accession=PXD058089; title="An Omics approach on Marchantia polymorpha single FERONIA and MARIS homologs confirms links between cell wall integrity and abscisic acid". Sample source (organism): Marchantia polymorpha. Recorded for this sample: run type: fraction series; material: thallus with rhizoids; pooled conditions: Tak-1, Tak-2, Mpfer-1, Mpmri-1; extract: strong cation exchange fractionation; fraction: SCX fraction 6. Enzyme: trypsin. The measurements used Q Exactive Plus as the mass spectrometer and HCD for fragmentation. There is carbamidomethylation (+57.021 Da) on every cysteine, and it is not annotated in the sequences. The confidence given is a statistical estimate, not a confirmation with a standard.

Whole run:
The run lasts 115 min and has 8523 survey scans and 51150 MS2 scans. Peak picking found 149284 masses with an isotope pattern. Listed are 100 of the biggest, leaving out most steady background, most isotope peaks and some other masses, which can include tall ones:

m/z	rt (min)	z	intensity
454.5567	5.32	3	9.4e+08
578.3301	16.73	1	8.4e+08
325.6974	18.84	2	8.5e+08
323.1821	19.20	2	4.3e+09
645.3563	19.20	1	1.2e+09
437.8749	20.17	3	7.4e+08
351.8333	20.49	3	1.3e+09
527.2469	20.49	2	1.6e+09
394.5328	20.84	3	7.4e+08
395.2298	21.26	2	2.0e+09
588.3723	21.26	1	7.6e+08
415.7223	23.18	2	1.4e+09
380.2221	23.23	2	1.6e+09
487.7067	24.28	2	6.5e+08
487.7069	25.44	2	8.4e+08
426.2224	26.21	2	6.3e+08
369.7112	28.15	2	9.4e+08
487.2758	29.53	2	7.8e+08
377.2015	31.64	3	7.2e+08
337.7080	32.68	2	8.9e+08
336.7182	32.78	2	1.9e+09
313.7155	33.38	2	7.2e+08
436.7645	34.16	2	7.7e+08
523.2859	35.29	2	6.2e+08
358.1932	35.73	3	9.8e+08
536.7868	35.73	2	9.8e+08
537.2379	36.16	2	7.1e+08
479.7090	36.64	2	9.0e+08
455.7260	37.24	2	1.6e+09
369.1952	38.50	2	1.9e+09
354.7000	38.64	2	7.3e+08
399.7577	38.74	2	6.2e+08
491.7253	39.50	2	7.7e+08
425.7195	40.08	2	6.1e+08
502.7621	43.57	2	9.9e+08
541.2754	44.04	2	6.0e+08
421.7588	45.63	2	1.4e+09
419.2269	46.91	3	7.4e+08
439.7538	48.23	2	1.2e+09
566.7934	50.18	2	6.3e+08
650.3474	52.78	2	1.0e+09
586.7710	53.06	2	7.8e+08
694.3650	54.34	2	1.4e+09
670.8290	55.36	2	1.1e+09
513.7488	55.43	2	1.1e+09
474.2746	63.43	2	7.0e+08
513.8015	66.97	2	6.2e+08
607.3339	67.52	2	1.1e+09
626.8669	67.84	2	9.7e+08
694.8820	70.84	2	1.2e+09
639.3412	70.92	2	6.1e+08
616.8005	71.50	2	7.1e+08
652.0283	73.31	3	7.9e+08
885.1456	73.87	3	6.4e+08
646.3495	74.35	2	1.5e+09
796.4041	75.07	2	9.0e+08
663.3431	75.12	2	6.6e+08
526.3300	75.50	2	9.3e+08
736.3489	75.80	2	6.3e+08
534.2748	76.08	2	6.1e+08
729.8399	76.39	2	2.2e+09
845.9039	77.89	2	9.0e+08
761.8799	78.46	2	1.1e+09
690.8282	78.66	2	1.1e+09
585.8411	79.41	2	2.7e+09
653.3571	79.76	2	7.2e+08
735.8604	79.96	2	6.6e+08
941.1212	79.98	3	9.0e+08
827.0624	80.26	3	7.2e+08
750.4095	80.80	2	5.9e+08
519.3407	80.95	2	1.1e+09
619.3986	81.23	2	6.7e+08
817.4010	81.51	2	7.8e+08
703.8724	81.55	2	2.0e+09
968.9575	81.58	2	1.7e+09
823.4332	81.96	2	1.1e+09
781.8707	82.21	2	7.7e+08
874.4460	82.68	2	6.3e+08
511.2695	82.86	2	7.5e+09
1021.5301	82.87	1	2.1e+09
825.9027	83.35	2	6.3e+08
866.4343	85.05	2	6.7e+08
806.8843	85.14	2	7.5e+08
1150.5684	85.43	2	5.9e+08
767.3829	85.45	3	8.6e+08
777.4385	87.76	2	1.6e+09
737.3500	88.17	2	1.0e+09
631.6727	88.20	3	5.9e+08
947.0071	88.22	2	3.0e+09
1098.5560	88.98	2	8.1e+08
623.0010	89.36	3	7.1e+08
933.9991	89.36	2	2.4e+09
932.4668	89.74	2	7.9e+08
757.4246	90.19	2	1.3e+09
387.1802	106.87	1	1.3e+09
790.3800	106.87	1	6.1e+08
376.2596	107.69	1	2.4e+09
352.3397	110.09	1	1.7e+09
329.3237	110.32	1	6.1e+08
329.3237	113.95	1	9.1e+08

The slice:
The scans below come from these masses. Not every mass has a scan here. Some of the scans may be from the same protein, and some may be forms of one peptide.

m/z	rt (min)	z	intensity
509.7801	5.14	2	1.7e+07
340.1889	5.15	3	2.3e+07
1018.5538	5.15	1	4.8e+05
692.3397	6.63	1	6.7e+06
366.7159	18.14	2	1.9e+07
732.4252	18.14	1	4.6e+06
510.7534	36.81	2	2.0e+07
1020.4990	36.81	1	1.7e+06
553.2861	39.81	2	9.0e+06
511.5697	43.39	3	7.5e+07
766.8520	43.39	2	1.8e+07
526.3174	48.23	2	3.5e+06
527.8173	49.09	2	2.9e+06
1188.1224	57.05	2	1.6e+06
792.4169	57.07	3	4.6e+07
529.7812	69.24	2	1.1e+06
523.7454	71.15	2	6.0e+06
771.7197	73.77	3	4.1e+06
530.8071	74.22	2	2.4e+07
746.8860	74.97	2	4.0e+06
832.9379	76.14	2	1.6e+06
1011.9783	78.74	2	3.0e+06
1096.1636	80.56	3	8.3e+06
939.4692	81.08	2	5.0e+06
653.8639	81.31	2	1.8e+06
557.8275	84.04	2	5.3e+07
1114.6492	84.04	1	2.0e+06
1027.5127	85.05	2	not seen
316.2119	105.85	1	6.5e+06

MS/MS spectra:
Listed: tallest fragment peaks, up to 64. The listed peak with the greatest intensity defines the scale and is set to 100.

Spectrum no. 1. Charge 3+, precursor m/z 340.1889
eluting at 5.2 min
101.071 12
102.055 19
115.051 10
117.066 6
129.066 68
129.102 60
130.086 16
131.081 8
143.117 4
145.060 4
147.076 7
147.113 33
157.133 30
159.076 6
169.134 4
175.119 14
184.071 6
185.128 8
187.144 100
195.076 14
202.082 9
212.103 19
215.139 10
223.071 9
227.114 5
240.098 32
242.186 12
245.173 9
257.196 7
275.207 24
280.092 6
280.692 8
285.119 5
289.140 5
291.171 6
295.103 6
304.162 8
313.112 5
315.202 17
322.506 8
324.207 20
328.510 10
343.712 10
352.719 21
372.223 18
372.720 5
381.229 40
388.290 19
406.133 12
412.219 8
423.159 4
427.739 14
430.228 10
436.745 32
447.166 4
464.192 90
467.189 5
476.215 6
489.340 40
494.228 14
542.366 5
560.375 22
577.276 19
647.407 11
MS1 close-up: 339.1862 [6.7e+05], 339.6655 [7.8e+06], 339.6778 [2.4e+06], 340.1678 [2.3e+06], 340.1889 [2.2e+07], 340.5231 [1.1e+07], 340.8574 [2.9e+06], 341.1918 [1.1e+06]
Annotated peaks:
| m/z | ion |
|---|---|
| 101.071 | immonium Q |
| 102.055 | a1 |
| 129.102 | y1-18 |
| 130.086 | y1-17 |
| 147.113 | y1 |
| 184.071 | internal GGS-18 |
| 202.082 | internal GGS |
| 240.098 | b2-18 |
| 245.173 | y4(2+) |
| 257.196 | y2-18 |
| 275.207 | y2 |
| 280.692 | y5(2+) |
| 315.202 | y6-18(2+) |
| 324.207 | y6(2+) |
| 343.712 | y7-18(2+) |
| 352.719 | y7(2+) |
| 372.223 | y8-18(2+) |
| 381.229 | y8(2+) |
| 388.290 | y3 |
| 436.745 | y9-17(2+) |
| 489.340 | y4 |
| 542.366 | y5-18 |
| 560.375 | y5 |
| 647.407 | y6 |
Match: EQGGSATLKK
Estimated probability: 99%
From: Uridine 5'-monophosphate synthase (AXG93_977s1020, A0A176WBH2)

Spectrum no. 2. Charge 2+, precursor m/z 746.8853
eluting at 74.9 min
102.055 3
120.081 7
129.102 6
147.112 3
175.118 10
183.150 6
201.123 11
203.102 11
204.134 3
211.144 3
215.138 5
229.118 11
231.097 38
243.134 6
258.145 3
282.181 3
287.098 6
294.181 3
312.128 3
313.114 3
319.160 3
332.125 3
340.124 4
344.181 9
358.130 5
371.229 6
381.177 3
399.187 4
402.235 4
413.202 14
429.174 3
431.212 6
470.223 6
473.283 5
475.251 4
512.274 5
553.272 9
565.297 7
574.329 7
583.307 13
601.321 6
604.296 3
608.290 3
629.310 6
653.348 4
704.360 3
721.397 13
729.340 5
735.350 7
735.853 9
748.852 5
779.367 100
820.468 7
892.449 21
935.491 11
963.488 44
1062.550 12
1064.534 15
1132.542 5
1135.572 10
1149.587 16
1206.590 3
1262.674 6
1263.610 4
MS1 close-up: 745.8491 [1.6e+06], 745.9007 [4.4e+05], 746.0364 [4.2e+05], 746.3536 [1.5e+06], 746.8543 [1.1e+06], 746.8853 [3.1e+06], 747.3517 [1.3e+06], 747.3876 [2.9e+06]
Annotated peaks:
| m/z | ion |
|---|---|
| 102.055 | immonium E |
| 175.118 | y1 |
| 183.150 | internal IP-28 |
| 201.123 | internal LS |
| 203.102 | a2 |
| 211.144 | internal IP |
| 215.138 | internal EL-28 |
| 231.097 | b2 |
| 243.134 | internal EL |
| 258.145 | internal SVA |
| 282.181 | internal AIP |
| 344.181 | b3 |
| 371.229 | internal LSVA |
| 413.202 | b4-18 |
| 431.212 | b4 |
| 512.274 | b5-18 |
| 553.272 | y5 |
| 583.307 | b6-18 |
| 601.321 | b6 |
| 779.367 | y7 |
| 892.449 | y8 |
| 963.488 | y9 |
| 1062.550 | y10 |
| 1149.587 | y11 |
| 1262.674 | y12 |
Match: TELSVAIPEGTYGR
Estimated probability: 99%
From: Deoxyuridine 5'-triphosphate nucleotidohydrolase (AXG93_2587s1340, A0A176WQN6)

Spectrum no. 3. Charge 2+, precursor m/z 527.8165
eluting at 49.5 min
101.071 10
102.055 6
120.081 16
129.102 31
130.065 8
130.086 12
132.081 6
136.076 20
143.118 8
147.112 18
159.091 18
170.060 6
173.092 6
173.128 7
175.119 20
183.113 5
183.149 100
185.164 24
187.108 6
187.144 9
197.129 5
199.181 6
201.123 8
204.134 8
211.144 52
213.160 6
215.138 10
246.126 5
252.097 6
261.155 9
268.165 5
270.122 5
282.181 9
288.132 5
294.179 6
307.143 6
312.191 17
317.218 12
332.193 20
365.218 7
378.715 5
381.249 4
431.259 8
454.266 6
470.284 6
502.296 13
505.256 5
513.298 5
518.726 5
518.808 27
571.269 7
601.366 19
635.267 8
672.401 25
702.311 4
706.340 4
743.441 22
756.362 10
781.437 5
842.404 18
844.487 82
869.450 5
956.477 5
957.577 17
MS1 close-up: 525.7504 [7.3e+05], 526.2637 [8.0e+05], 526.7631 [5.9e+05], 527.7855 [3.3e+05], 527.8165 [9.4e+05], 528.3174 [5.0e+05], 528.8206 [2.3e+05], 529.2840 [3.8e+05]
Annotated peaks:
| m/z | ion |
|---|---|
| 129.102 | y1-18 |
| 130.086 | y1-17 |
| 147.112 | y1 |
| 173.092 | internal TA |
| 183.149 | a2 |
| 187.108 | y2-17 |
| 187.144 | internal LT-28 |
| 197.129 | internal LT-18 |
| 204.134 | y2 |
| 211.144 | b2 |
| 215.138 | internal LT |
| 261.155 | y3 |
| 294.179 | b3-18 |
| 312.191 | b3 |
| 332.193 | y4 |
| 365.218 | b4-18 |
| 431.259 | y5 |
| 454.266 | b5 |
| 470.284 | y11-18(2+) |
| 502.296 | y6 |
| 518.808 | prec-18(2+) |
| 601.366 | y7 |
| 672.401 | y8 |
| 743.441 | y9 |
| 844.487 | y10 |
| 957.577 | y11 |
Match: PLTAAVAVAGGK
Estimated probability: 99%
From: 3-phosphoshikimate 1-carboxyvinyltransferase (AXG93_93s1370, A0A176WSA0)

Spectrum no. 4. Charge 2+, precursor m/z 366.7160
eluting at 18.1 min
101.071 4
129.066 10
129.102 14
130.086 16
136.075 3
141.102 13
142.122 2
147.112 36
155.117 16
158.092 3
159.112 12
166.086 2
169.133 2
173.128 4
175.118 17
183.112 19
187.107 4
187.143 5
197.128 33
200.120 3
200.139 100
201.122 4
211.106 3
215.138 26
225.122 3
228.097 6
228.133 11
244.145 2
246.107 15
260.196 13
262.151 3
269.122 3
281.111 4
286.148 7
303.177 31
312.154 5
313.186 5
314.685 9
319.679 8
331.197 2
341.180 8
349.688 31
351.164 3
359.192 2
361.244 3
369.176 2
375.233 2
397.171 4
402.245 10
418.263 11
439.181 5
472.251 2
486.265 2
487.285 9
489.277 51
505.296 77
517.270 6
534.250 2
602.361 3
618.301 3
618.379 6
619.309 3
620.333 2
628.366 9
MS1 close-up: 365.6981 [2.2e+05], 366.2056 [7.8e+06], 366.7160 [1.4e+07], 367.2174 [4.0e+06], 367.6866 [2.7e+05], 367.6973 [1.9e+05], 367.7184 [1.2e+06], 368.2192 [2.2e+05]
Annotated peaks:
| m/z | ion |
|---|---|
| 129.102 | y1-18 |
| 130.086 | y1-17 |
| 147.112 | y1 |
| 200.139 | a2 |
| 201.122 | y4-17(2+) |
| 211.106 | b2-17 |
| 228.097 | internal SGT-18 |
| 228.133 | b2 |
| 244.145 | y5-18(2+) |
| 246.107 | internal SGT |
| 260.196 | y2 |
| 359.192 | internal ISGT |
| 361.244 | y3 |
| 418.263 | y4 |
| 487.285 | y5-18 |
| 505.296 | y5 |
| 618.379 | y6 |
Match: NISGTIK
Estimated probability: 98%
From: 3-phosphoshikimate 1-carboxyvinyltransferase (AXG93_93s1370, A0A176WSA0)

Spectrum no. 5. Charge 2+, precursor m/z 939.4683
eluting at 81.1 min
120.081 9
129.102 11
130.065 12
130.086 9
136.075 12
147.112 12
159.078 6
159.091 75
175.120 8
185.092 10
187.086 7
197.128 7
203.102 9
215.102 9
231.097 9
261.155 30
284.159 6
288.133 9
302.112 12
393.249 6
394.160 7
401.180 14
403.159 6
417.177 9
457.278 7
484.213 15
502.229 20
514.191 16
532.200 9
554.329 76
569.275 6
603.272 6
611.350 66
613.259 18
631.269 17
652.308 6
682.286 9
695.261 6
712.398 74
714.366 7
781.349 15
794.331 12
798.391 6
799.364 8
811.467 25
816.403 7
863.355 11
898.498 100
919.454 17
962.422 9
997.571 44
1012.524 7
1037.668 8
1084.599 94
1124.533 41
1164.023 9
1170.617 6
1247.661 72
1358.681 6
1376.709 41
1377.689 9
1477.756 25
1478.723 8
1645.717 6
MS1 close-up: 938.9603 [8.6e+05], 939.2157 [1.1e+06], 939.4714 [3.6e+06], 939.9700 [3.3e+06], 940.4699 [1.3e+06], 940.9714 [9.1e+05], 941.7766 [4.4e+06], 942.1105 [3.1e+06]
Annotated peaks:
| m/z | ion |
|---|---|
| 129.102 | y1-18 |
| 130.086 | y1-17 |
| 136.075 | immonium Y |
| 147.112 | y1 |
| 159.078 | internal TG |
| 159.091 | immonium W |
| 197.128 | internal PV |
| 203.102 | internal TE-28 |
| 215.102 | b2 |
| 231.097 | internal TE |
| 261.155 | y2 |
| 288.133 | internal WT |
| 302.112 | internal DW |
| 394.160 | internal TEY |
| 401.180 | b3 |
| 403.159 | internal DWT |
| 417.177 | internal WTE |
| 457.278 | y4 |
| 484.213 | b4-18 |
| 502.229 | b4 |
| 532.200 | internal DWTE |
| 554.329 | y5 |
| 603.272 | a5 |
| 611.350 | y6 |
| 613.259 | b5-18 |
| 631.269 | b5 |
| 712.398 | y7 |
| 794.331 | b6 |
| 811.467 | y8 |
| 863.355 | b7-18 |
| 898.498 | y9 |
| 962.422 | b8-18 |
| 997.571 | y10 |
| 1084.599 | y11 |
| 1247.661 | y12 |
| 1358.681 | y13-18 |
| 1376.709 | y13 |
| 1477.756 | y14 |
Match: VDWTEYSVSVTGPPVNK
Estimated probability: 99%
From: 3-phosphoshikimate 1-carboxyvinyltransferase (AXG93_93s1370, A0A176WSA0)

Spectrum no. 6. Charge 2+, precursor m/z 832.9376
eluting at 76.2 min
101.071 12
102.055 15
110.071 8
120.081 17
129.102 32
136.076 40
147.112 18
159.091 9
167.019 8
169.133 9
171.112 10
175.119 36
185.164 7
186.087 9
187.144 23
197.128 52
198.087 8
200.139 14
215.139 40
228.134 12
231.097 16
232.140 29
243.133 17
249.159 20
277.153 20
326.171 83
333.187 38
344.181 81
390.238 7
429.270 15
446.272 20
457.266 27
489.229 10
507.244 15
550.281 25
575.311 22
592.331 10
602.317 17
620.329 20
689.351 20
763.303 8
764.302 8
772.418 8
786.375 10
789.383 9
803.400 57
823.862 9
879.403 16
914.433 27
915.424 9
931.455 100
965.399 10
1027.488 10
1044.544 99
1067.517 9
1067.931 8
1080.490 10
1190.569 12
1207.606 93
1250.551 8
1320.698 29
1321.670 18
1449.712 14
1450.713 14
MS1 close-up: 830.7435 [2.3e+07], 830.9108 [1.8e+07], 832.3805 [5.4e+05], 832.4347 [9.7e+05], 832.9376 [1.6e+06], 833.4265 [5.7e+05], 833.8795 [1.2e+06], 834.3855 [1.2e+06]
Annotated peaks:
| m/z | ion |
|---|---|
| 101.071 | immonium Q |
| 102.055 | immonium E |
| 136.076 | immonium Y |
| 175.119 | y1 |
| 187.144 | a2 |
| 197.128 | b2-18 |
| 215.139 | b2 |
| 231.097 | internal TE |
| 232.140 | y2 |
| 243.133 | internal EL |
| 249.159 | internal LY-28 |
| 277.153 | internal LY |
| 326.171 | b3-18 |
| 333.187 | y3 |
| 344.181 | b3 |
| 390.238 | internal LYL |
| 429.270 | a4 |
| 446.272 | y4 |
| 457.266 | b4 |
| 507.244 | internal TELY |
| 575.311 | y5 |
| 592.331 | a5 |
| 602.317 | b5-18 |
| 620.329 | b5 |
| 689.351 | y6 |
| 786.375 | y7-17 |
| 803.400 | y7 |
| 914.433 | y8-17 |
| 931.455 | y8 |
| 1044.544 | y9 |
| 1190.569 | y10-17 |
| 1207.606 | y10 |
| 1320.698 | y11 |
Match: LTELYLQNNELTGR isolated at M+1
Estimated probability: 99%
From: Malectin-like domain-containing protein (AXG93_1630s1260, A0A176VSB2)

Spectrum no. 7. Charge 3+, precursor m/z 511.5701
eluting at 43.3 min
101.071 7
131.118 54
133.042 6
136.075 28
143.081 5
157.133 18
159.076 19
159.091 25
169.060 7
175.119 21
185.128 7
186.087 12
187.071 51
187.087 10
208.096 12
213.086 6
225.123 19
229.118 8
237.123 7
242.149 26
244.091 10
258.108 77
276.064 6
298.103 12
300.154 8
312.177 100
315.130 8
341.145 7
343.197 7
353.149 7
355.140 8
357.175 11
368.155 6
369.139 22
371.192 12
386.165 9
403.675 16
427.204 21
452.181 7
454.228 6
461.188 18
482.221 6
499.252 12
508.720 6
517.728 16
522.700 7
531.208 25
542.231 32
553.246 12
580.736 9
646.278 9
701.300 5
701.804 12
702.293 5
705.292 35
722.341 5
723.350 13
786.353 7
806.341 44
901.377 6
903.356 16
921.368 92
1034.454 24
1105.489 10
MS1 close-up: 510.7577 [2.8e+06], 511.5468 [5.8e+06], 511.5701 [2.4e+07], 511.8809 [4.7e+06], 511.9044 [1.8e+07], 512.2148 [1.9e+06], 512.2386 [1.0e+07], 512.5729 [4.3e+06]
Annotated peaks:
| m/z | ion |
|---|---|
| 101.071 | immonium Q |
| 136.075 | immonium Y |
| 143.081 | internal AA |
| 157.133 | internal AI-28 |
| 159.076 | internal DA-28 |
| 175.119 | y1 |
| 185.128 | internal AI |
| 187.071 | internal DA |
| 225.123 | b2-17 |
| 229.118 | internal ID |
| 242.149 | b2 |
| 244.091 | internal QD |
| 258.108 | internal DAA |
| 300.154 | internal AID |
| 312.177 | y2 |
| 315.130 | internal QDA |
| 353.149 | y5(2+) |
| 357.175 | b3 |
| 371.192 | internal DAAI |
| 386.165 | internal QDAA |
| 403.675 | y6(2+) |
| 427.204 | y3 |
| 452.181 | y7-18(2+) |
| 461.188 | y7(2+) |
| 482.221 | b5-17 |
| 499.252 | b5 |
| 508.720 | y8-18(2+) |
| 517.728 | y8(2+) |
| 542.231 | y4 |
| 553.246 | y9(2+) |
| 646.278 | y11(2+) |
| 701.300 | y12-18(2+) |
| 705.292 | y5 |
| 806.341 | y6 |
| 903.356 | y7-18 |
| 921.368 | y7 |
| 1034.454 | y8 |
| 1105.489 | y9 |
Match: LQDAAIDTYDDHR
Estimated probability: 99%
From: 3-phosphoshikimate 1-carboxyvinyltransferase (AXG93_93s1370, A0A176WSA0)

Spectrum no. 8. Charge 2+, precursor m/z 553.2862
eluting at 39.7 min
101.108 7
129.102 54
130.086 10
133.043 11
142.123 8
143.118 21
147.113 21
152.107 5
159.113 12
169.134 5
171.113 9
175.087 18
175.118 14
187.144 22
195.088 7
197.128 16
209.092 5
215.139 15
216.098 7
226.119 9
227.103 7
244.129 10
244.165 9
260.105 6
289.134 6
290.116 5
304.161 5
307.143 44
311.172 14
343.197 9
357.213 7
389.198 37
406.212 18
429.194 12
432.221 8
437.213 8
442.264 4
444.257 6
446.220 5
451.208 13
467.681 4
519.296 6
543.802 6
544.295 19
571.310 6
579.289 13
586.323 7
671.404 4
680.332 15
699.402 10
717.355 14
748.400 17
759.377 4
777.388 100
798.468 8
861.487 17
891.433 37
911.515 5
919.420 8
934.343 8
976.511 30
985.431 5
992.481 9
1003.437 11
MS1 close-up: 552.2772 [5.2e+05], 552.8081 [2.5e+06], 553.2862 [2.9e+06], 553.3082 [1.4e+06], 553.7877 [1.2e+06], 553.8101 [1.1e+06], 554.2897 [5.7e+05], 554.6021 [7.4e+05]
Annotated peaks:
| m/z | ion |
|---|---|
| 175.118 | y1 |
| 187.144 | a2 |
| 197.128 | b2-18 |
| 215.139 | b2 |
| 304.161 | y2 |
| 311.172 | b3-18 |
| 389.198 | y6(2+) |
| 432.221 | y3 |
| 437.213 | y7-18(2+) |
| 446.220 | y7(2+) |
| 579.289 | y4 |
| 680.332 | y5 |
| 759.377 | y6-18 |
| 777.388 | y6 |
| 891.433 | y7 |
| 992.481 | y8 |
Match: LTNPTFQER
Estimated probability: 99%
From: UBA domain-containing protein (AXG93_2550s1560, A0A176VMJ1)
Another precursor seems to contribute: KDLTQIVCK/2 at m/z 552.81, with y1 147.113, b2 244.129, y2 307.143, b3 357.213, y3 406.212, y4 519.296, b5 586.323, b6 699.402, y6 748.400, b7 798.468, y7 861.487, y8 976.511

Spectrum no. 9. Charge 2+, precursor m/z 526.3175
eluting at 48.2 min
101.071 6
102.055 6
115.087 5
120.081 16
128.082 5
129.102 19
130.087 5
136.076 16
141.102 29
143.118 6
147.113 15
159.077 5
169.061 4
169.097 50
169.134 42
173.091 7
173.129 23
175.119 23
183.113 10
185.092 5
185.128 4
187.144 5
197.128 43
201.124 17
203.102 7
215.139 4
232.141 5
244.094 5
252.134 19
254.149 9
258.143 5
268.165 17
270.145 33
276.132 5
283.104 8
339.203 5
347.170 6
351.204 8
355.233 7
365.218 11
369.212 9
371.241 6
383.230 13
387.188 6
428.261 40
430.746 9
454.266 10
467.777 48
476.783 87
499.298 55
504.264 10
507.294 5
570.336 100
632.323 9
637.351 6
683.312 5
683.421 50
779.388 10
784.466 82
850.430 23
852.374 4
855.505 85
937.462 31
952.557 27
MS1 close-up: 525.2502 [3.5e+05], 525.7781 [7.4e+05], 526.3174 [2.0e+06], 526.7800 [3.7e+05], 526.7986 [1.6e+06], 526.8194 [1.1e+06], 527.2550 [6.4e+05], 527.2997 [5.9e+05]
Annotated peaks:
| m/z | ion |
|---|---|
| 141.102 | internal PA-28 |
| 169.097 | internal PA |
| 169.134 | a2 |
| 173.091 | internal AT |
| 175.119 | y1 |
| 185.128 | internal LA |
| 187.144 | internal TL-28 |
| 197.128 | b2 |
| 215.139 | internal TL |
| 252.134 | internal PAT-18 |
| 254.149 | internal GPV |
| 268.165 | b3 |
| 270.145 | internal PAT |
| 351.204 | b4-18 |
| 369.212 | b4 |
| 371.241 | y3 |
| 383.230 | internal PATL |
| 428.261 | y4 |
| 454.266 | internal PATLA |
| 467.777 | y10-18(2+) |
| 476.783 | y10(2+) |
| 499.298 | y5 |
| 570.336 | y6 |
| 683.421 | y7 |
| 784.466 | y8 |
| 855.505 | y9 |
| 952.557 | y10 |
Match: VPATLAAGPVR
Estimated probability: 99%
From: Malectin-like domain-containing protein (AXG93_1630s1260, A0A176VSB2)
Another precursor seems to contribute: ISAFQVEEK/2 at m/z 525.78, with y1 147.113, b2 201.124, y4 504.264, y5 632.323, y6 779.388, y7 850.430, y8 937.462

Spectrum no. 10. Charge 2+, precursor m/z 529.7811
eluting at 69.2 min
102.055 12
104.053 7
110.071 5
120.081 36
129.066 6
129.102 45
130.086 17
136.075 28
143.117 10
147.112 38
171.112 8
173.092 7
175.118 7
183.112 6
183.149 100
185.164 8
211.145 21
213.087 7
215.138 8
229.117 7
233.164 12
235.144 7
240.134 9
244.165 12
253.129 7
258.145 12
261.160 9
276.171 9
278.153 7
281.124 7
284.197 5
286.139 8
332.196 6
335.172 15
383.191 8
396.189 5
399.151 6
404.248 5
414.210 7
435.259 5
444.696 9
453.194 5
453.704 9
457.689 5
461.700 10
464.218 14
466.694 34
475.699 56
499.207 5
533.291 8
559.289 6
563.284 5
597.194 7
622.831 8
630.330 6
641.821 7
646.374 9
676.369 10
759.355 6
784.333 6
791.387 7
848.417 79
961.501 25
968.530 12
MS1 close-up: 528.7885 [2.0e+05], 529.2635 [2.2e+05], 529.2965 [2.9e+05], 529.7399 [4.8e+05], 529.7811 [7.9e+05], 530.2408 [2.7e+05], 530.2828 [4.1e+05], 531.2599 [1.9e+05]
Annotated peaks:
| m/z | ion |
|---|---|
| 102.055 | immonium E |
| 104.053 | immonium M |
| 129.102 | y1-18 |
| 130.086 | y1-17 |
| 147.112 | y1 |
| 183.149 | a2 |
| 211.145 | b2 |
| 278.153 | y2 |
| 286.139 | internal IGD |
| 335.172 | y3 |
| 383.191 | b4 |
| 464.218 | y4 |
| 563.284 | y5 |
| 676.369 | y6 |
| 848.417 | y8 |
| 961.501 | y9 |
Match: PIGDLVEGMK
Estimated probability: 99%
From: 3-phosphoshikimate 1-carboxyvinyltransferase (AXG93_93s1370, A0A176WSA0)

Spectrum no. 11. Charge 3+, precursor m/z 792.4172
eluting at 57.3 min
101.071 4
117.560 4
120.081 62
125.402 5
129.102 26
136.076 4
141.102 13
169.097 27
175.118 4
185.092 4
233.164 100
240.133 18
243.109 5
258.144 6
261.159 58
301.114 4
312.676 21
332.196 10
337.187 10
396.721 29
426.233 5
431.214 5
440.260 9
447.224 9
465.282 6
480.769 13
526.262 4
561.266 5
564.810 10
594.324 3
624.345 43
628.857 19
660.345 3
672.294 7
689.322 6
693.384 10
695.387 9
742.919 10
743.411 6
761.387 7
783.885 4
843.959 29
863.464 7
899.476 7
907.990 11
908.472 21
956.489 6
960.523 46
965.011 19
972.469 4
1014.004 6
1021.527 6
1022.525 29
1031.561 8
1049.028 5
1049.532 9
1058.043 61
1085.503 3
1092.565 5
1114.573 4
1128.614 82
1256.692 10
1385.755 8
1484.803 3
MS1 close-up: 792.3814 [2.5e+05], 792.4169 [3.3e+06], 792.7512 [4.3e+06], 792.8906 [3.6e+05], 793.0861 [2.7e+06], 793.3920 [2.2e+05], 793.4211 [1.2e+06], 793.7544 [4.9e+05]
Annotated peaks:
| m/z | ion |
|---|---|
| 101.071 | immonium Q |
| 120.081 | immonium F |
| 141.102 | internal PA-28 |
| 169.097 | internal PA |
| 175.118 | y1 |
| 185.092 | internal PS |
| 233.164 | a2 |
| 240.133 | internal APA |
| 243.109 | internal NQ |
| 258.144 | internal EK |
| 261.159 | b2 |
| 301.114 | internal ADN |
| 312.676 | y6(2+) |
| 332.196 | b3 |
| 337.187 | internal PAPA |
| 396.721 | y8(2+) |
| 426.233 | internal EKPA |
| 431.214 | internal TTVE |
| 440.260 | y4 |
| 447.224 | b4 |
| 480.769 | y10(2+) |
| 561.266 | b5 |
| 564.810 | y12(2+) |
| 624.345 | y6 |
| 628.857 | y13(2+) |
| 672.294 | b6-17 |
| 689.322 | b6 |
| 693.384 | y14(2+) |
| 695.387 | y7 |
| 742.919 | y15(2+) |
| 783.885 | b15-17(2+) |
| 843.959 | y17(2+) |
| 863.464 | y9 |
| 899.476 | y18-17(2+) |
| 907.990 | y18(2+) |
| 956.489 | y19-17(2+) |
| 960.523 | y10 |
| 965.011 | y19(2+) |
| 972.469 | b9-18 |
| 1014.004 | y20-17(2+) |
| 1022.525 | y20(2+) |
| 1031.561 | y11 |
| 1049.028 | y21-18(2+) |
| 1049.532 | y21-17(2+) |
| 1058.043 | y21(2+) |
| 1128.614 | y12 |
| 1385.755 | y14 |
Match: FLADNQTTVEKPAPAPAPSPAPR
Estimated probability: 99%
From: Uridine 5'-monophosphate synthase (AXG93_977s1020, A0A176WBH2)

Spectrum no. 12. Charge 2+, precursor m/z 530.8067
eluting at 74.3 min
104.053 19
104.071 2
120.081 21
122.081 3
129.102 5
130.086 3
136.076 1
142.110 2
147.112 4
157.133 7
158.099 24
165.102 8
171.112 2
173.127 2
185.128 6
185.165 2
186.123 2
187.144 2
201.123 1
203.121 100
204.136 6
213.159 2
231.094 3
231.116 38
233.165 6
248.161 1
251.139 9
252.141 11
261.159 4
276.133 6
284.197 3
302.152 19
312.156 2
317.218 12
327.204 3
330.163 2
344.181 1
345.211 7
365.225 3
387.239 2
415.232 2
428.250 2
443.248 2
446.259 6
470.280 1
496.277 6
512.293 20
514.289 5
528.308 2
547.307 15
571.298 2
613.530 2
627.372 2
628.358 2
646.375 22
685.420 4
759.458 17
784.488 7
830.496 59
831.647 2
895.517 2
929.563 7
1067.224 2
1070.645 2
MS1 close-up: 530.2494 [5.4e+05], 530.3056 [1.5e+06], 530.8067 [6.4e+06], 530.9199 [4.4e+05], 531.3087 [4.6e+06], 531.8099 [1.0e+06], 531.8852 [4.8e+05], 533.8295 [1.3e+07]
Annotated peaks:
| m/z | ion |
|---|---|
| 104.053 | immonium M |
| 129.102 | y1-18 |
| 130.086 | y1-17 |
| 147.112 | y1 |
| 157.133 | internal AI-28 |
| 171.112 | internal VA |
| 173.127 | internal VT-28 |
| 185.128 | internal AI |
| 185.165 | internal IV-28 |
| 186.123 | y2-18 |
| 201.123 | internal VT |
| 203.121 | a2 |
| 204.136 | y2 |
| 213.159 | internal IV |
| 231.116 | b2 |
| 284.197 | internal VAI |
| 302.152 | b3 |
| 312.156 | internal VTE-18 |
| 317.218 | y3 |
| 330.163 | internal VTE |
| 344.181 | internal TEL |
| 387.239 | a4 |
| 415.232 | b4 |
| 428.250 | y4-18 |
| 443.248 | internal IVTE |
| 446.259 | y4 |
| 547.307 | y5 |
| 628.358 | y6-18 |
| 646.375 | y6 |
| 759.458 | y7 |
| 830.496 | y8 |
| 929.563 | y9 |
Match: MVAIVTELGK
Estimated probability: 99%
From: 3-phosphoshikimate 1-carboxyvinyltransferase (AXG93_93s1370, A0A176WSA0)

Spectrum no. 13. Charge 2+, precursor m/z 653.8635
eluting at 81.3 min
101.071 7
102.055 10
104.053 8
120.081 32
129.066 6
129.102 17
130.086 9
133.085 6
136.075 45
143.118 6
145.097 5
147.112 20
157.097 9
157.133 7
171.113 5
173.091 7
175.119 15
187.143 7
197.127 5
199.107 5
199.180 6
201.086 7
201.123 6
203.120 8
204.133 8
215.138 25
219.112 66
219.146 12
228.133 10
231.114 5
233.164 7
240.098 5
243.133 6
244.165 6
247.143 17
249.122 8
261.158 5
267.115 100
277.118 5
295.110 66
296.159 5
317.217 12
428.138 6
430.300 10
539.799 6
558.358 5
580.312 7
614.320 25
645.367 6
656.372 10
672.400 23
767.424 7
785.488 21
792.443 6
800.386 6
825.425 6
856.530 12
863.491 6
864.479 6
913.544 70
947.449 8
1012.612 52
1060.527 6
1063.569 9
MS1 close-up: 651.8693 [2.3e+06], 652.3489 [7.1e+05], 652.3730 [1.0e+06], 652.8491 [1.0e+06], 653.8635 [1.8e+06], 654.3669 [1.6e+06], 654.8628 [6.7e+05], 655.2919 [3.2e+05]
Annotated peaks:
| m/z | ion |
|---|---|
| 101.071 | immonium Q |
| 104.053 | immonium M |
| 129.066 | internal GA |
| 129.102 | y1-18 |
| 130.086 | y1-17 |
| 136.075 | immonium Y |
| 143.118 | internal LG-28 |
| 147.112 | y1 |
| 157.097 | internal VG |
| 171.113 | internal LG |
| 203.120 | internal MV-28 |
| 228.133 | internal LN |
| 231.114 | internal MV |
| 267.115 | a2 |
| 295.110 | b2 |
| 317.217 | y3 |
| 430.300 | y4 |
| 558.358 | y5 |
| 672.400 | y6 |
| 785.488 | y7 |
| 856.530 | y8 |
| 913.544 | y9 |
| 1012.612 | y10 |
Match: YMVGALNQLGLK
Estimated probability: 99%
From: 3-phosphoshikimate 1-carboxyvinyltransferase (AXG93_93s1370, A0A176WSA0)

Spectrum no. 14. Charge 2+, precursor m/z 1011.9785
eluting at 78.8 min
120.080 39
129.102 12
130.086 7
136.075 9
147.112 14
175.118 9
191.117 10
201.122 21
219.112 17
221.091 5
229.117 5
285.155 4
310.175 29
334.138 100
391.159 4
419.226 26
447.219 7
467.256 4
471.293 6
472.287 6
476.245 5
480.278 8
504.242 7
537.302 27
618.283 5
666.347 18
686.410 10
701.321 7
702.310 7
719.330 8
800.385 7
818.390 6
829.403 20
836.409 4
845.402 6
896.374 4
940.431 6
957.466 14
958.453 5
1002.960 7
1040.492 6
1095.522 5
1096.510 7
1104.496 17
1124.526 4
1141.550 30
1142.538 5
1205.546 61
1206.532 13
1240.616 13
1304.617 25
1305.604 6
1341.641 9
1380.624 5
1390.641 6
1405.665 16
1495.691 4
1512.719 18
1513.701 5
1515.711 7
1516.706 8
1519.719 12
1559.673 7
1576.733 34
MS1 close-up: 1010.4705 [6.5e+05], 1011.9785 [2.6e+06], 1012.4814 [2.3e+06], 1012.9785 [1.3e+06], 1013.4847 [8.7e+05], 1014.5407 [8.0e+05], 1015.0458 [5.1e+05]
Annotated peaks:
| m/z | ion |
|---|---|
| 120.080 | immonium F |
| 129.102 | y1-18 |
| 130.086 | y1-17 |
| 136.075 | immonium Y |
| 147.112 | y1 |
| 191.117 | a2 |
| 201.122 | internal TV |
| 219.112 | b2 |
| 229.117 | internal DI |
| 285.155 | internal IGN |
| 310.175 | y2 |
| 334.138 | b3 |
| 419.226 | a4 |
| 447.219 | b4 |
| 476.245 | a5 |
| 480.278 | y4 |
| 504.242 | b5 |
| 537.302 | y5 |
| 618.283 | b6 |
| 666.347 | y6 |
| 701.321 | b7-18 |
| 702.310 | b7-17 |
| 719.330 | b7 |
| 800.385 | b8-18 |
| 818.390 | b8 |
| 829.403 | y7 |
| 836.409 | y15-18(2+) |
| 845.402 | y15(2+) |
| 940.431 | y8-17 |
| 957.466 | y8 |
| 1002.960 | prec-18(2+) |
| 1104.496 | y9 |
| 1141.550 | y10-64 |
| 1205.546 | y10 |
| 1240.616 | y11-64 |
| 1304.617 | y11 |
| 1405.665 | y12 |
| 1512.719 | y14-64 |
| 1519.719 | y13 |
| 1576.733 | y14 |
Match: FADIGNTVTM[+15.9949]QYEGGIYK
Estimated probability: 99%
From: Uridine 5'-monophosphate synthase (AXG93_977s1020, A0A176WBH2)

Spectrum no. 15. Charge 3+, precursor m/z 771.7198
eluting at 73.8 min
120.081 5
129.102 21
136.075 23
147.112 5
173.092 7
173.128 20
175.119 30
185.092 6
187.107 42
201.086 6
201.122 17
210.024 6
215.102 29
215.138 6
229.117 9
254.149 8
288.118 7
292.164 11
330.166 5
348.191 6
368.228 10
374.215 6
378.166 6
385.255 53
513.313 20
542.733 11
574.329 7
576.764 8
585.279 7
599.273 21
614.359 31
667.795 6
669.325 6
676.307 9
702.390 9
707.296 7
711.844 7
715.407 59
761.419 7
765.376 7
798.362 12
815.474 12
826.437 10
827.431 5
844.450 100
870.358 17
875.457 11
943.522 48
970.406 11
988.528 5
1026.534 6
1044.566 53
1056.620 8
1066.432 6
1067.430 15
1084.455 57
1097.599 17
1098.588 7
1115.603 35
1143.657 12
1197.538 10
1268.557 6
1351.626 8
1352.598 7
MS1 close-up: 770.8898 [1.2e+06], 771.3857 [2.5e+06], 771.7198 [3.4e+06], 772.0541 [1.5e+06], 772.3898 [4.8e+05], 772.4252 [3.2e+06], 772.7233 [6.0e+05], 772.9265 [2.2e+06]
Annotated peaks:
| m/z | ion |
|---|---|
| 136.075 | immonium Y |
| 173.092 | internal AT |
| 173.128 | internal TV-28 |
| 175.119 | y1 |
| 187.107 | a2 |
| 201.122 | internal TV |
| 215.102 | b2 |
| 229.117 | internal VE |
| 292.164 | internal YK |
| 330.166 | internal TVE |
| 368.228 | y3-17 |
| 378.166 | b3 |
| 385.255 | y3 |
| 513.313 | y4 |
| 542.733 | b9(2+) |
| 599.273 | b10(2+) |
| 614.359 | y5 |
| 669.325 | b5 |
| 676.307 | b12-18(2+) |
| 715.407 | y6 |
| 765.376 | prec-18(3+) |
| 798.362 | b6 |
| 826.437 | y7-18 |
| 827.431 | y7-17 |
| 844.450 | y7 |
| 943.522 | y8 |
| 970.406 | b8 |
| 1044.566 | y9 |
| 1067.430 | b9-17 |
| 1084.455 | b9 |
| 1097.599 | y10-18 |
| 1115.603 | y10 |
| 1197.538 | b10 |
| 1352.598 | b12-17 |
Match: DVYKYEGDNIATVETTQPIR isolated at M+1
Estimated probability: 99%
From: Malectin-like domain-containing protein (AXG93_1630s1260, A0A176VSB2)

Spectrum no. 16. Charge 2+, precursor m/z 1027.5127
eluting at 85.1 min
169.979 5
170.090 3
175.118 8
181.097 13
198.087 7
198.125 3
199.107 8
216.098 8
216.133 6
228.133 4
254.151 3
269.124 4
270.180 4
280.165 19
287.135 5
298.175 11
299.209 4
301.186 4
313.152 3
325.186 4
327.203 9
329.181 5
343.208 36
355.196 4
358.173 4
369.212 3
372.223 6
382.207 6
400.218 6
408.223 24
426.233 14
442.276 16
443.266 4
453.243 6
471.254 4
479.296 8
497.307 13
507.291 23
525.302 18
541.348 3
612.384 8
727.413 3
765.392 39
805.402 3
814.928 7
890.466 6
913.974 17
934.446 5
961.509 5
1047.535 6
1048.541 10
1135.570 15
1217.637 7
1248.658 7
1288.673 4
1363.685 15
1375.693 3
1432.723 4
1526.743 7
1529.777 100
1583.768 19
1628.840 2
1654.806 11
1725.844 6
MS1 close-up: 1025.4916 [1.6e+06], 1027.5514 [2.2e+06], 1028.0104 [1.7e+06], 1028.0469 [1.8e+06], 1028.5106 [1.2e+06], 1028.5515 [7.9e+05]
Annotated peaks:
| m/z | ion |
|---|---|
| 175.118 | y1 |
| 198.087 | b3-18 |
| 216.098 | b3 |
| 270.180 | internal AVV |
| 301.186 | a4 |
| 327.203 | internal ALAA |
| 329.181 | b4 |
| 343.208 | y3 |
| 372.223 | a5 |
| 382.207 | b5-18 |
| 400.218 | b5 |
| 442.276 | y4 |
| 453.243 | b6-18 |
| 471.254 | b6 |
| 541.348 | y5 |
| 612.384 | y6 |
| 727.413 | y7 |
| 890.466 | y8 |
| 961.509 | y9 |
| 1048.541 | y10 |
| 1135.570 | y11 |
| 1248.658 | y12 |
| 1363.685 | y13 |
| 1526.743 | y14 |
| 1583.768 | y15 |
| 1654.806 | y16 |
| 1725.844 | y17 |
Match: GSALAAGYDLSSAYDAVVPAR
Estimated probability: 99%
From: Deoxyuridine 5'-triphosphate nucleotidohydrolase (AXG93_2587s1340, A0A176WQN6)
Another precursor seems to contribute: AGVPTVPGSAGLIETTEEAVR/2 at m/z 1027.55, with b3 228.133, b4 325.186, b5 426.233, b6 525.302, y7 805.402, y8 934.446, y9 1047.535, y11 1217.637, y12 1288.673, y14 1432.723, y15 1529.777, y16 1628.840

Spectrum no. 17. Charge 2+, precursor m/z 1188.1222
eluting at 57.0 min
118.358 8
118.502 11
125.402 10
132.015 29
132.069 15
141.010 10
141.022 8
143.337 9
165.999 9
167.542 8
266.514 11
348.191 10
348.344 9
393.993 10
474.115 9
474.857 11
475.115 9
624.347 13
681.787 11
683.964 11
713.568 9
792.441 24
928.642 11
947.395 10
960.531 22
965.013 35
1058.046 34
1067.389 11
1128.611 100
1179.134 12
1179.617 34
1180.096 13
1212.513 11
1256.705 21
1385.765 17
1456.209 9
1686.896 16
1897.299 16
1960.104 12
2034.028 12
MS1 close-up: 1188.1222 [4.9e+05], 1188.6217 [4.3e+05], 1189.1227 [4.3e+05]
Same neutral mass as scan 11, at another charge and at about the same time. Recurring here: that scan's y6, y10, y12, y14, y19(2+) and y21(2+).
Annotated peaks:
| m/z | ion |
|---|---|
| 624.347 | y6 |
| 792.441 | y8 |
| 960.531 | y10 |
| 965.013 | y19(2+) |
| 1058.046 | y21(2+) |
| 1128.611 | y12 |
| 1179.134 | prec-18(2+) |
| 1179.617 | prec-17(2+) |
| 1256.705 | y13 |
| 1385.765 | y14 |
| 1686.896 | y17 |
Match: FLADNQTTVEKPAPAPAPSPAPR
Estimated probability: 90%
From: Uridine 5'-monophosphate synthase (AXG93_977s1020, A0A176WBH2)

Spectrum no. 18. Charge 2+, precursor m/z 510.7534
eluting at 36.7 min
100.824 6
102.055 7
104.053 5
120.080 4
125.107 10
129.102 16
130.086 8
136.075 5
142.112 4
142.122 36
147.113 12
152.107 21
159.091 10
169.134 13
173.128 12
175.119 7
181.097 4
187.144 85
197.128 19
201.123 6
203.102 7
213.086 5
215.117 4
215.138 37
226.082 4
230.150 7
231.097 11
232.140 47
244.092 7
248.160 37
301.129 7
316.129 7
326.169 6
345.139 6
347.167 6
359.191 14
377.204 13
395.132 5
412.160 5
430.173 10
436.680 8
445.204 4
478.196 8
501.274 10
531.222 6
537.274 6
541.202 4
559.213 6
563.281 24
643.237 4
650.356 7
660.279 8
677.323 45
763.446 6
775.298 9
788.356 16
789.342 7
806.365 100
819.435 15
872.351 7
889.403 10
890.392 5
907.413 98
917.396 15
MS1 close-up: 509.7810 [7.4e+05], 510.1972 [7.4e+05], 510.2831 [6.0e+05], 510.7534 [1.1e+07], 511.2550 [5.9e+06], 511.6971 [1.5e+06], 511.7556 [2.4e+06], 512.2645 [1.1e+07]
Annotated peaks:
| m/z | ion |
|---|---|
| 102.055 | immonium E |
| 129.102 | y1-18 |
| 130.086 | y1-17 |
| 147.113 | y1 |
| 159.091 | immonium W |
| 187.144 | a2 |
| 197.128 | b2-18 |
| 203.102 | internal TE-28 |
| 213.086 | internal TE-18 |
| 215.138 | b2 |
| 226.082 | internal EN-18 |
| 230.150 | y2-18 |
| 231.097 | internal TE |
| 244.092 | internal EN |
| 248.160 | y2 |
| 301.129 | internal NW |
| 316.129 | internal WE |
| 326.169 | b3-18 |
| 345.139 | internal TEN |
| 359.191 | y3-18 |
| 377.204 | y3 |
| 412.160 | internal ENW-18 |
| 430.173 | internal ENW |
| 445.204 | y7-18(2+) |
| 531.222 | internal TENW |
| 559.213 | internal ENWE |
| 563.281 | y4 |
| 677.323 | y5 |
| 788.356 | y6-18 |
| 789.342 | y6-17 |
| 806.365 | y6 |
| 889.403 | y7-18 |
| 890.392 | y7-17 |
| 907.413 | y7 |
Match: LTENWETK
Estimated probability: 99%
From: 3-phosphoshikimate 1-carboxyvinyltransferase (AXG93_93s1370, A0A176WSA0)

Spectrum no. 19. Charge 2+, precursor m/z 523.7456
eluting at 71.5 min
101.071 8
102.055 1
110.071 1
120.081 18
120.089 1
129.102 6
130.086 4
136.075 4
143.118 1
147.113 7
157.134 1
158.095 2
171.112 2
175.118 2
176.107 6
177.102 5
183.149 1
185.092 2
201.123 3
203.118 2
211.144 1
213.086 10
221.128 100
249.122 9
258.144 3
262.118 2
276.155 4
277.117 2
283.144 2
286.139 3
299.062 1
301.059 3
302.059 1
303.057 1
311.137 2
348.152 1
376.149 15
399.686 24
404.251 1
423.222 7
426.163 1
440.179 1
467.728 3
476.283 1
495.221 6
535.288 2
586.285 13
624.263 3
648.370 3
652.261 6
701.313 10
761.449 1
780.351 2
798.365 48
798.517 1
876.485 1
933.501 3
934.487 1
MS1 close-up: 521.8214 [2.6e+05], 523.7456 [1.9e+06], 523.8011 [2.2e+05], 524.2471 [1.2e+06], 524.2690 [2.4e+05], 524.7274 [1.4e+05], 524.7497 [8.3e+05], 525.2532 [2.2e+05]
Annotated peaks:
| m/z | ion |
|---|---|
| 102.055 | immonium E |
| 120.081 | immonium F |
| 129.102 | y1-18 |
| 130.086 | y1-17 |
| 136.075 | immonium Y |
| 147.113 | y1 |
| 185.092 | internal PD-28 |
| 213.086 | internal PD |
| 221.128 | a2 |
| 249.122 | b2 |
| 258.144 | y2-18 |
| 276.155 | y2 |
| 277.117 | internal FE |
| 283.144 | internal YF-28 |
| 311.137 | internal YF |
| 376.149 | internal PDY |
| 399.686 | y6(2+) |
| 423.222 | y3 |
| 426.163 | internal DYF |
| 440.179 | internal YFE |
| 586.285 | y4 |
| 624.263 | b5 |
| 652.261 | internal PDYFE |
| 701.313 | y5 |
| 780.351 | y6-18 |
| 798.365 | y6 |
Match: TFPDYFEK
Estimated probability: 99%
From: 3-phosphoshikimate 1-carboxyvinyltransferase (AXG93_93s1370, A0A176WSA0)

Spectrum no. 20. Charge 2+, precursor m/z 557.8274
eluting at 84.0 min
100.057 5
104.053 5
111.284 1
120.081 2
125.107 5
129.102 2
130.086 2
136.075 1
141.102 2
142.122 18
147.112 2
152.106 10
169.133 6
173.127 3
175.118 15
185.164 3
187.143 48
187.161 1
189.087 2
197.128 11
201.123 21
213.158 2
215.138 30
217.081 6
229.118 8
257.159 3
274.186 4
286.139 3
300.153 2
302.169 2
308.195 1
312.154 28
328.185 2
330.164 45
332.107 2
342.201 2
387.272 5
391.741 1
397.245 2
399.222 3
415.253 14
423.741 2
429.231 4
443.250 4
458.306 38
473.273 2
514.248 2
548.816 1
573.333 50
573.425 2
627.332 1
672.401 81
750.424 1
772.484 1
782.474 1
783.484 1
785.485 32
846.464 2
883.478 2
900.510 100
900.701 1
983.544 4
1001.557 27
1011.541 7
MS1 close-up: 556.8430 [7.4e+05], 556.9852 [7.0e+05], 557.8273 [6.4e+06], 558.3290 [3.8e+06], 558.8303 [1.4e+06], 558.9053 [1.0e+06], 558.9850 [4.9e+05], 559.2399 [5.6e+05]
Annotated peaks:
| m/z | ion |
|---|---|
| 175.118 | y1 |
| 185.164 | internal IV-28 |
| 187.143 | a2 |
| 189.087 | internal TD-28 |
| 197.128 | b2-18 |
| 201.123 | internal DI-28 |
| 213.158 | internal IV |
| 215.138 | b2 |
| 217.081 | internal TD |
| 229.118 | internal DI |
| 257.159 | y2-17 |
| 274.186 | y2 |
| 286.139 | internal VDA |
| 300.153 | internal DAL |
| 302.169 | a3 |
| 312.154 | b3-18 |
| 328.185 | internal DIV |
| 330.164 | b3 |
| 387.272 | y3 |
| 399.222 | internal IVDA |
| 415.253 | a4 |
| 429.231 | internal TDIV |
| 443.250 | b4 |
| 458.306 | y4 |
| 548.816 | prec-18(2+) |
| 573.333 | y5 |
| 672.401 | y6 |
| 785.485 | y7 |
| 883.478 | y8-17 |
| 900.510 | y8 |
| 983.544 | y9-18 |
| 1001.557 | y9 |
Match: LTDIVDALVR
Estimated probability: 99%
From: Uridine 5'-monophosphate synthase (AXG93_977s1020, A0A176WBH2)

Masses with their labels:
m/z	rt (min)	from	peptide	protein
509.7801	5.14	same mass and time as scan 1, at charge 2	EQGGSATLKK	Uridine 5'-monophosphate synthase (A0A176WBH2)
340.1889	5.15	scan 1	EQGGSATLKK	Uridine 5'-monophosphate synthase (A0A176WBH2)
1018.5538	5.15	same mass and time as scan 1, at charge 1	EQGGSATLKK	Uridine 5'-monophosphate synthase (A0A176WBH2)
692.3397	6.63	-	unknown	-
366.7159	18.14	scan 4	NISGTIK	3-phosphoshikimate 1-carboxyvinyltransferase (A0A176WSA0)
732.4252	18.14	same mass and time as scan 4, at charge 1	NISGTIK	3-phosphoshikimate 1-carboxyvinyltransferase (A0A176WSA0)
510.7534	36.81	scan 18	LTENWETK	3-phosphoshikimate 1-carboxyvinyltransferase (A0A176WSA0)
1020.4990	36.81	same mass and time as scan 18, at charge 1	LTENWETK	3-phosphoshikimate 1-carboxyvinyltransferase (A0A176WSA0)
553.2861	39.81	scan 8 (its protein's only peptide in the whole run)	LTNPTFQER	UBA domain-containing protein (A0A176VMJ1) (rests on one peptide)
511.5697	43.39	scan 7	LQDAAIDTYDDHR	3-phosphoshikimate 1-carboxyvinyltransferase (A0A176WSA0)
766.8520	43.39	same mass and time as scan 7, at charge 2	LQDAAIDTYDDHR	3-phosphoshikimate 1-carboxyvinyltransferase (A0A176WSA0)
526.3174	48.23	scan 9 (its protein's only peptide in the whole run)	VPATLAAGPVR	Malectin-like domain-containing protein (A0A176VSB2) (rests on one peptide)
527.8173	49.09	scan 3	PLTAAVAVAGGK	3-phosphoshikimate 1-carboxyvinyltransferase (A0A176WSA0)
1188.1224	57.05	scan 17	FLADNQTTVEKPAPAPAPSPAPR	Uridine 5'-monophosphate synthase (A0A176WBH2)
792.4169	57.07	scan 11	FLADNQTTVEKPAPAPAPSPAPR	Uridine 5'-monophosphate synthase (A0A176WBH2)
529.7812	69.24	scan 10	PIGDLVEGMK	3-phosphoshikimate 1-carboxyvinyltransferase (A0A176WSA0)
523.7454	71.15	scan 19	TFPDYFEK	3-phosphoshikimate 1-carboxyvinyltransferase (A0A176WSA0)
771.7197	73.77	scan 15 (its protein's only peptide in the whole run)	DVYKYEGDNIATVETTQPIR isolated at M+1	Malectin-like domain-containing protein (A0A176VSB2) (rests on one peptide)
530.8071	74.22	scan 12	MVAIVTELGK	3-phosphoshikimate 1-carboxyvinyltransferase (A0A176WSA0)
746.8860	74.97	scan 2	TELSVAIPEGTYGR	Deoxyuridine 5'-triphosphate nucleotidohydrolase (A0A176WQN6)
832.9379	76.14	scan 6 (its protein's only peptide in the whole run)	LTELYLQNNELTGR isolated at M+1	Malectin-like domain-containing protein (A0A176VSB2) (rests on one peptide)
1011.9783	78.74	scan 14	FADIGNTVTM[+15.9949]QYEGGIYK	Uridine 5'-monophosphate synthase (A0A176WBH2)
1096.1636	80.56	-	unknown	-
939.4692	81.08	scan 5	VDWTEYSVSVTGPPVNK	3-phosphoshikimate 1-carboxyvinyltransferase (A0A176WSA0)
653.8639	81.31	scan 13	YMVGALNQLGLK	3-phosphoshikimate 1-carboxyvinyltransferase (A0A176WSA0)
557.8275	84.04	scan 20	LTDIVDALVR	Uridine 5'-monophosphate synthase (A0A176WBH2)
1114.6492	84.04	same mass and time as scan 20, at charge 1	LTDIVDALVR	Uridine 5'-monophosphate synthase (A0A176WBH2)
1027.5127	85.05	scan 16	GSALAAGYDLSSAYDAVVPAR	Deoxyuridine 5'-triphosphate nucleotidohydrolase (A0A176WQN6)
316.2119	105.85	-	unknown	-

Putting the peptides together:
- Scans 1, 11, 14, 17 and 20: 4 peptides of Uridine 5'-monophosphate synthase (AXG93_977s1020, A0A176WBH2). These scans cover residues 151-160, 171-180, 195-217 and 308-325 of its 478 residues.
- Scans 2 and 16: 2 peptides of Deoxyuridine 5'-triphosphate nucleotidohydrolase (AXG93_2587s1340, A0A176WQN6). These scans cover residues 142-162 and 169-182 of its 287 residues.
- Scans 3, 4, 5, 7, 10, 12, 13, 18 and 19: 9 peptides of 3-phosphoshikimate 1-carboxyvinyltransferase (AXG93_93s1370, A0A176WSA0). These scans cover residues 97-103, 138-157, 190-201, 216-225, 380-396, 446-455, 475-487 and 513-520 of its 527 residues.
- Scans 6, 9 and 15: 3 peptides of Malectin-like domain-containing protein (AXG93_1630s1260, A0A176VSB2). These scans cover residues 291-310 and 560-584 of its 696 residues.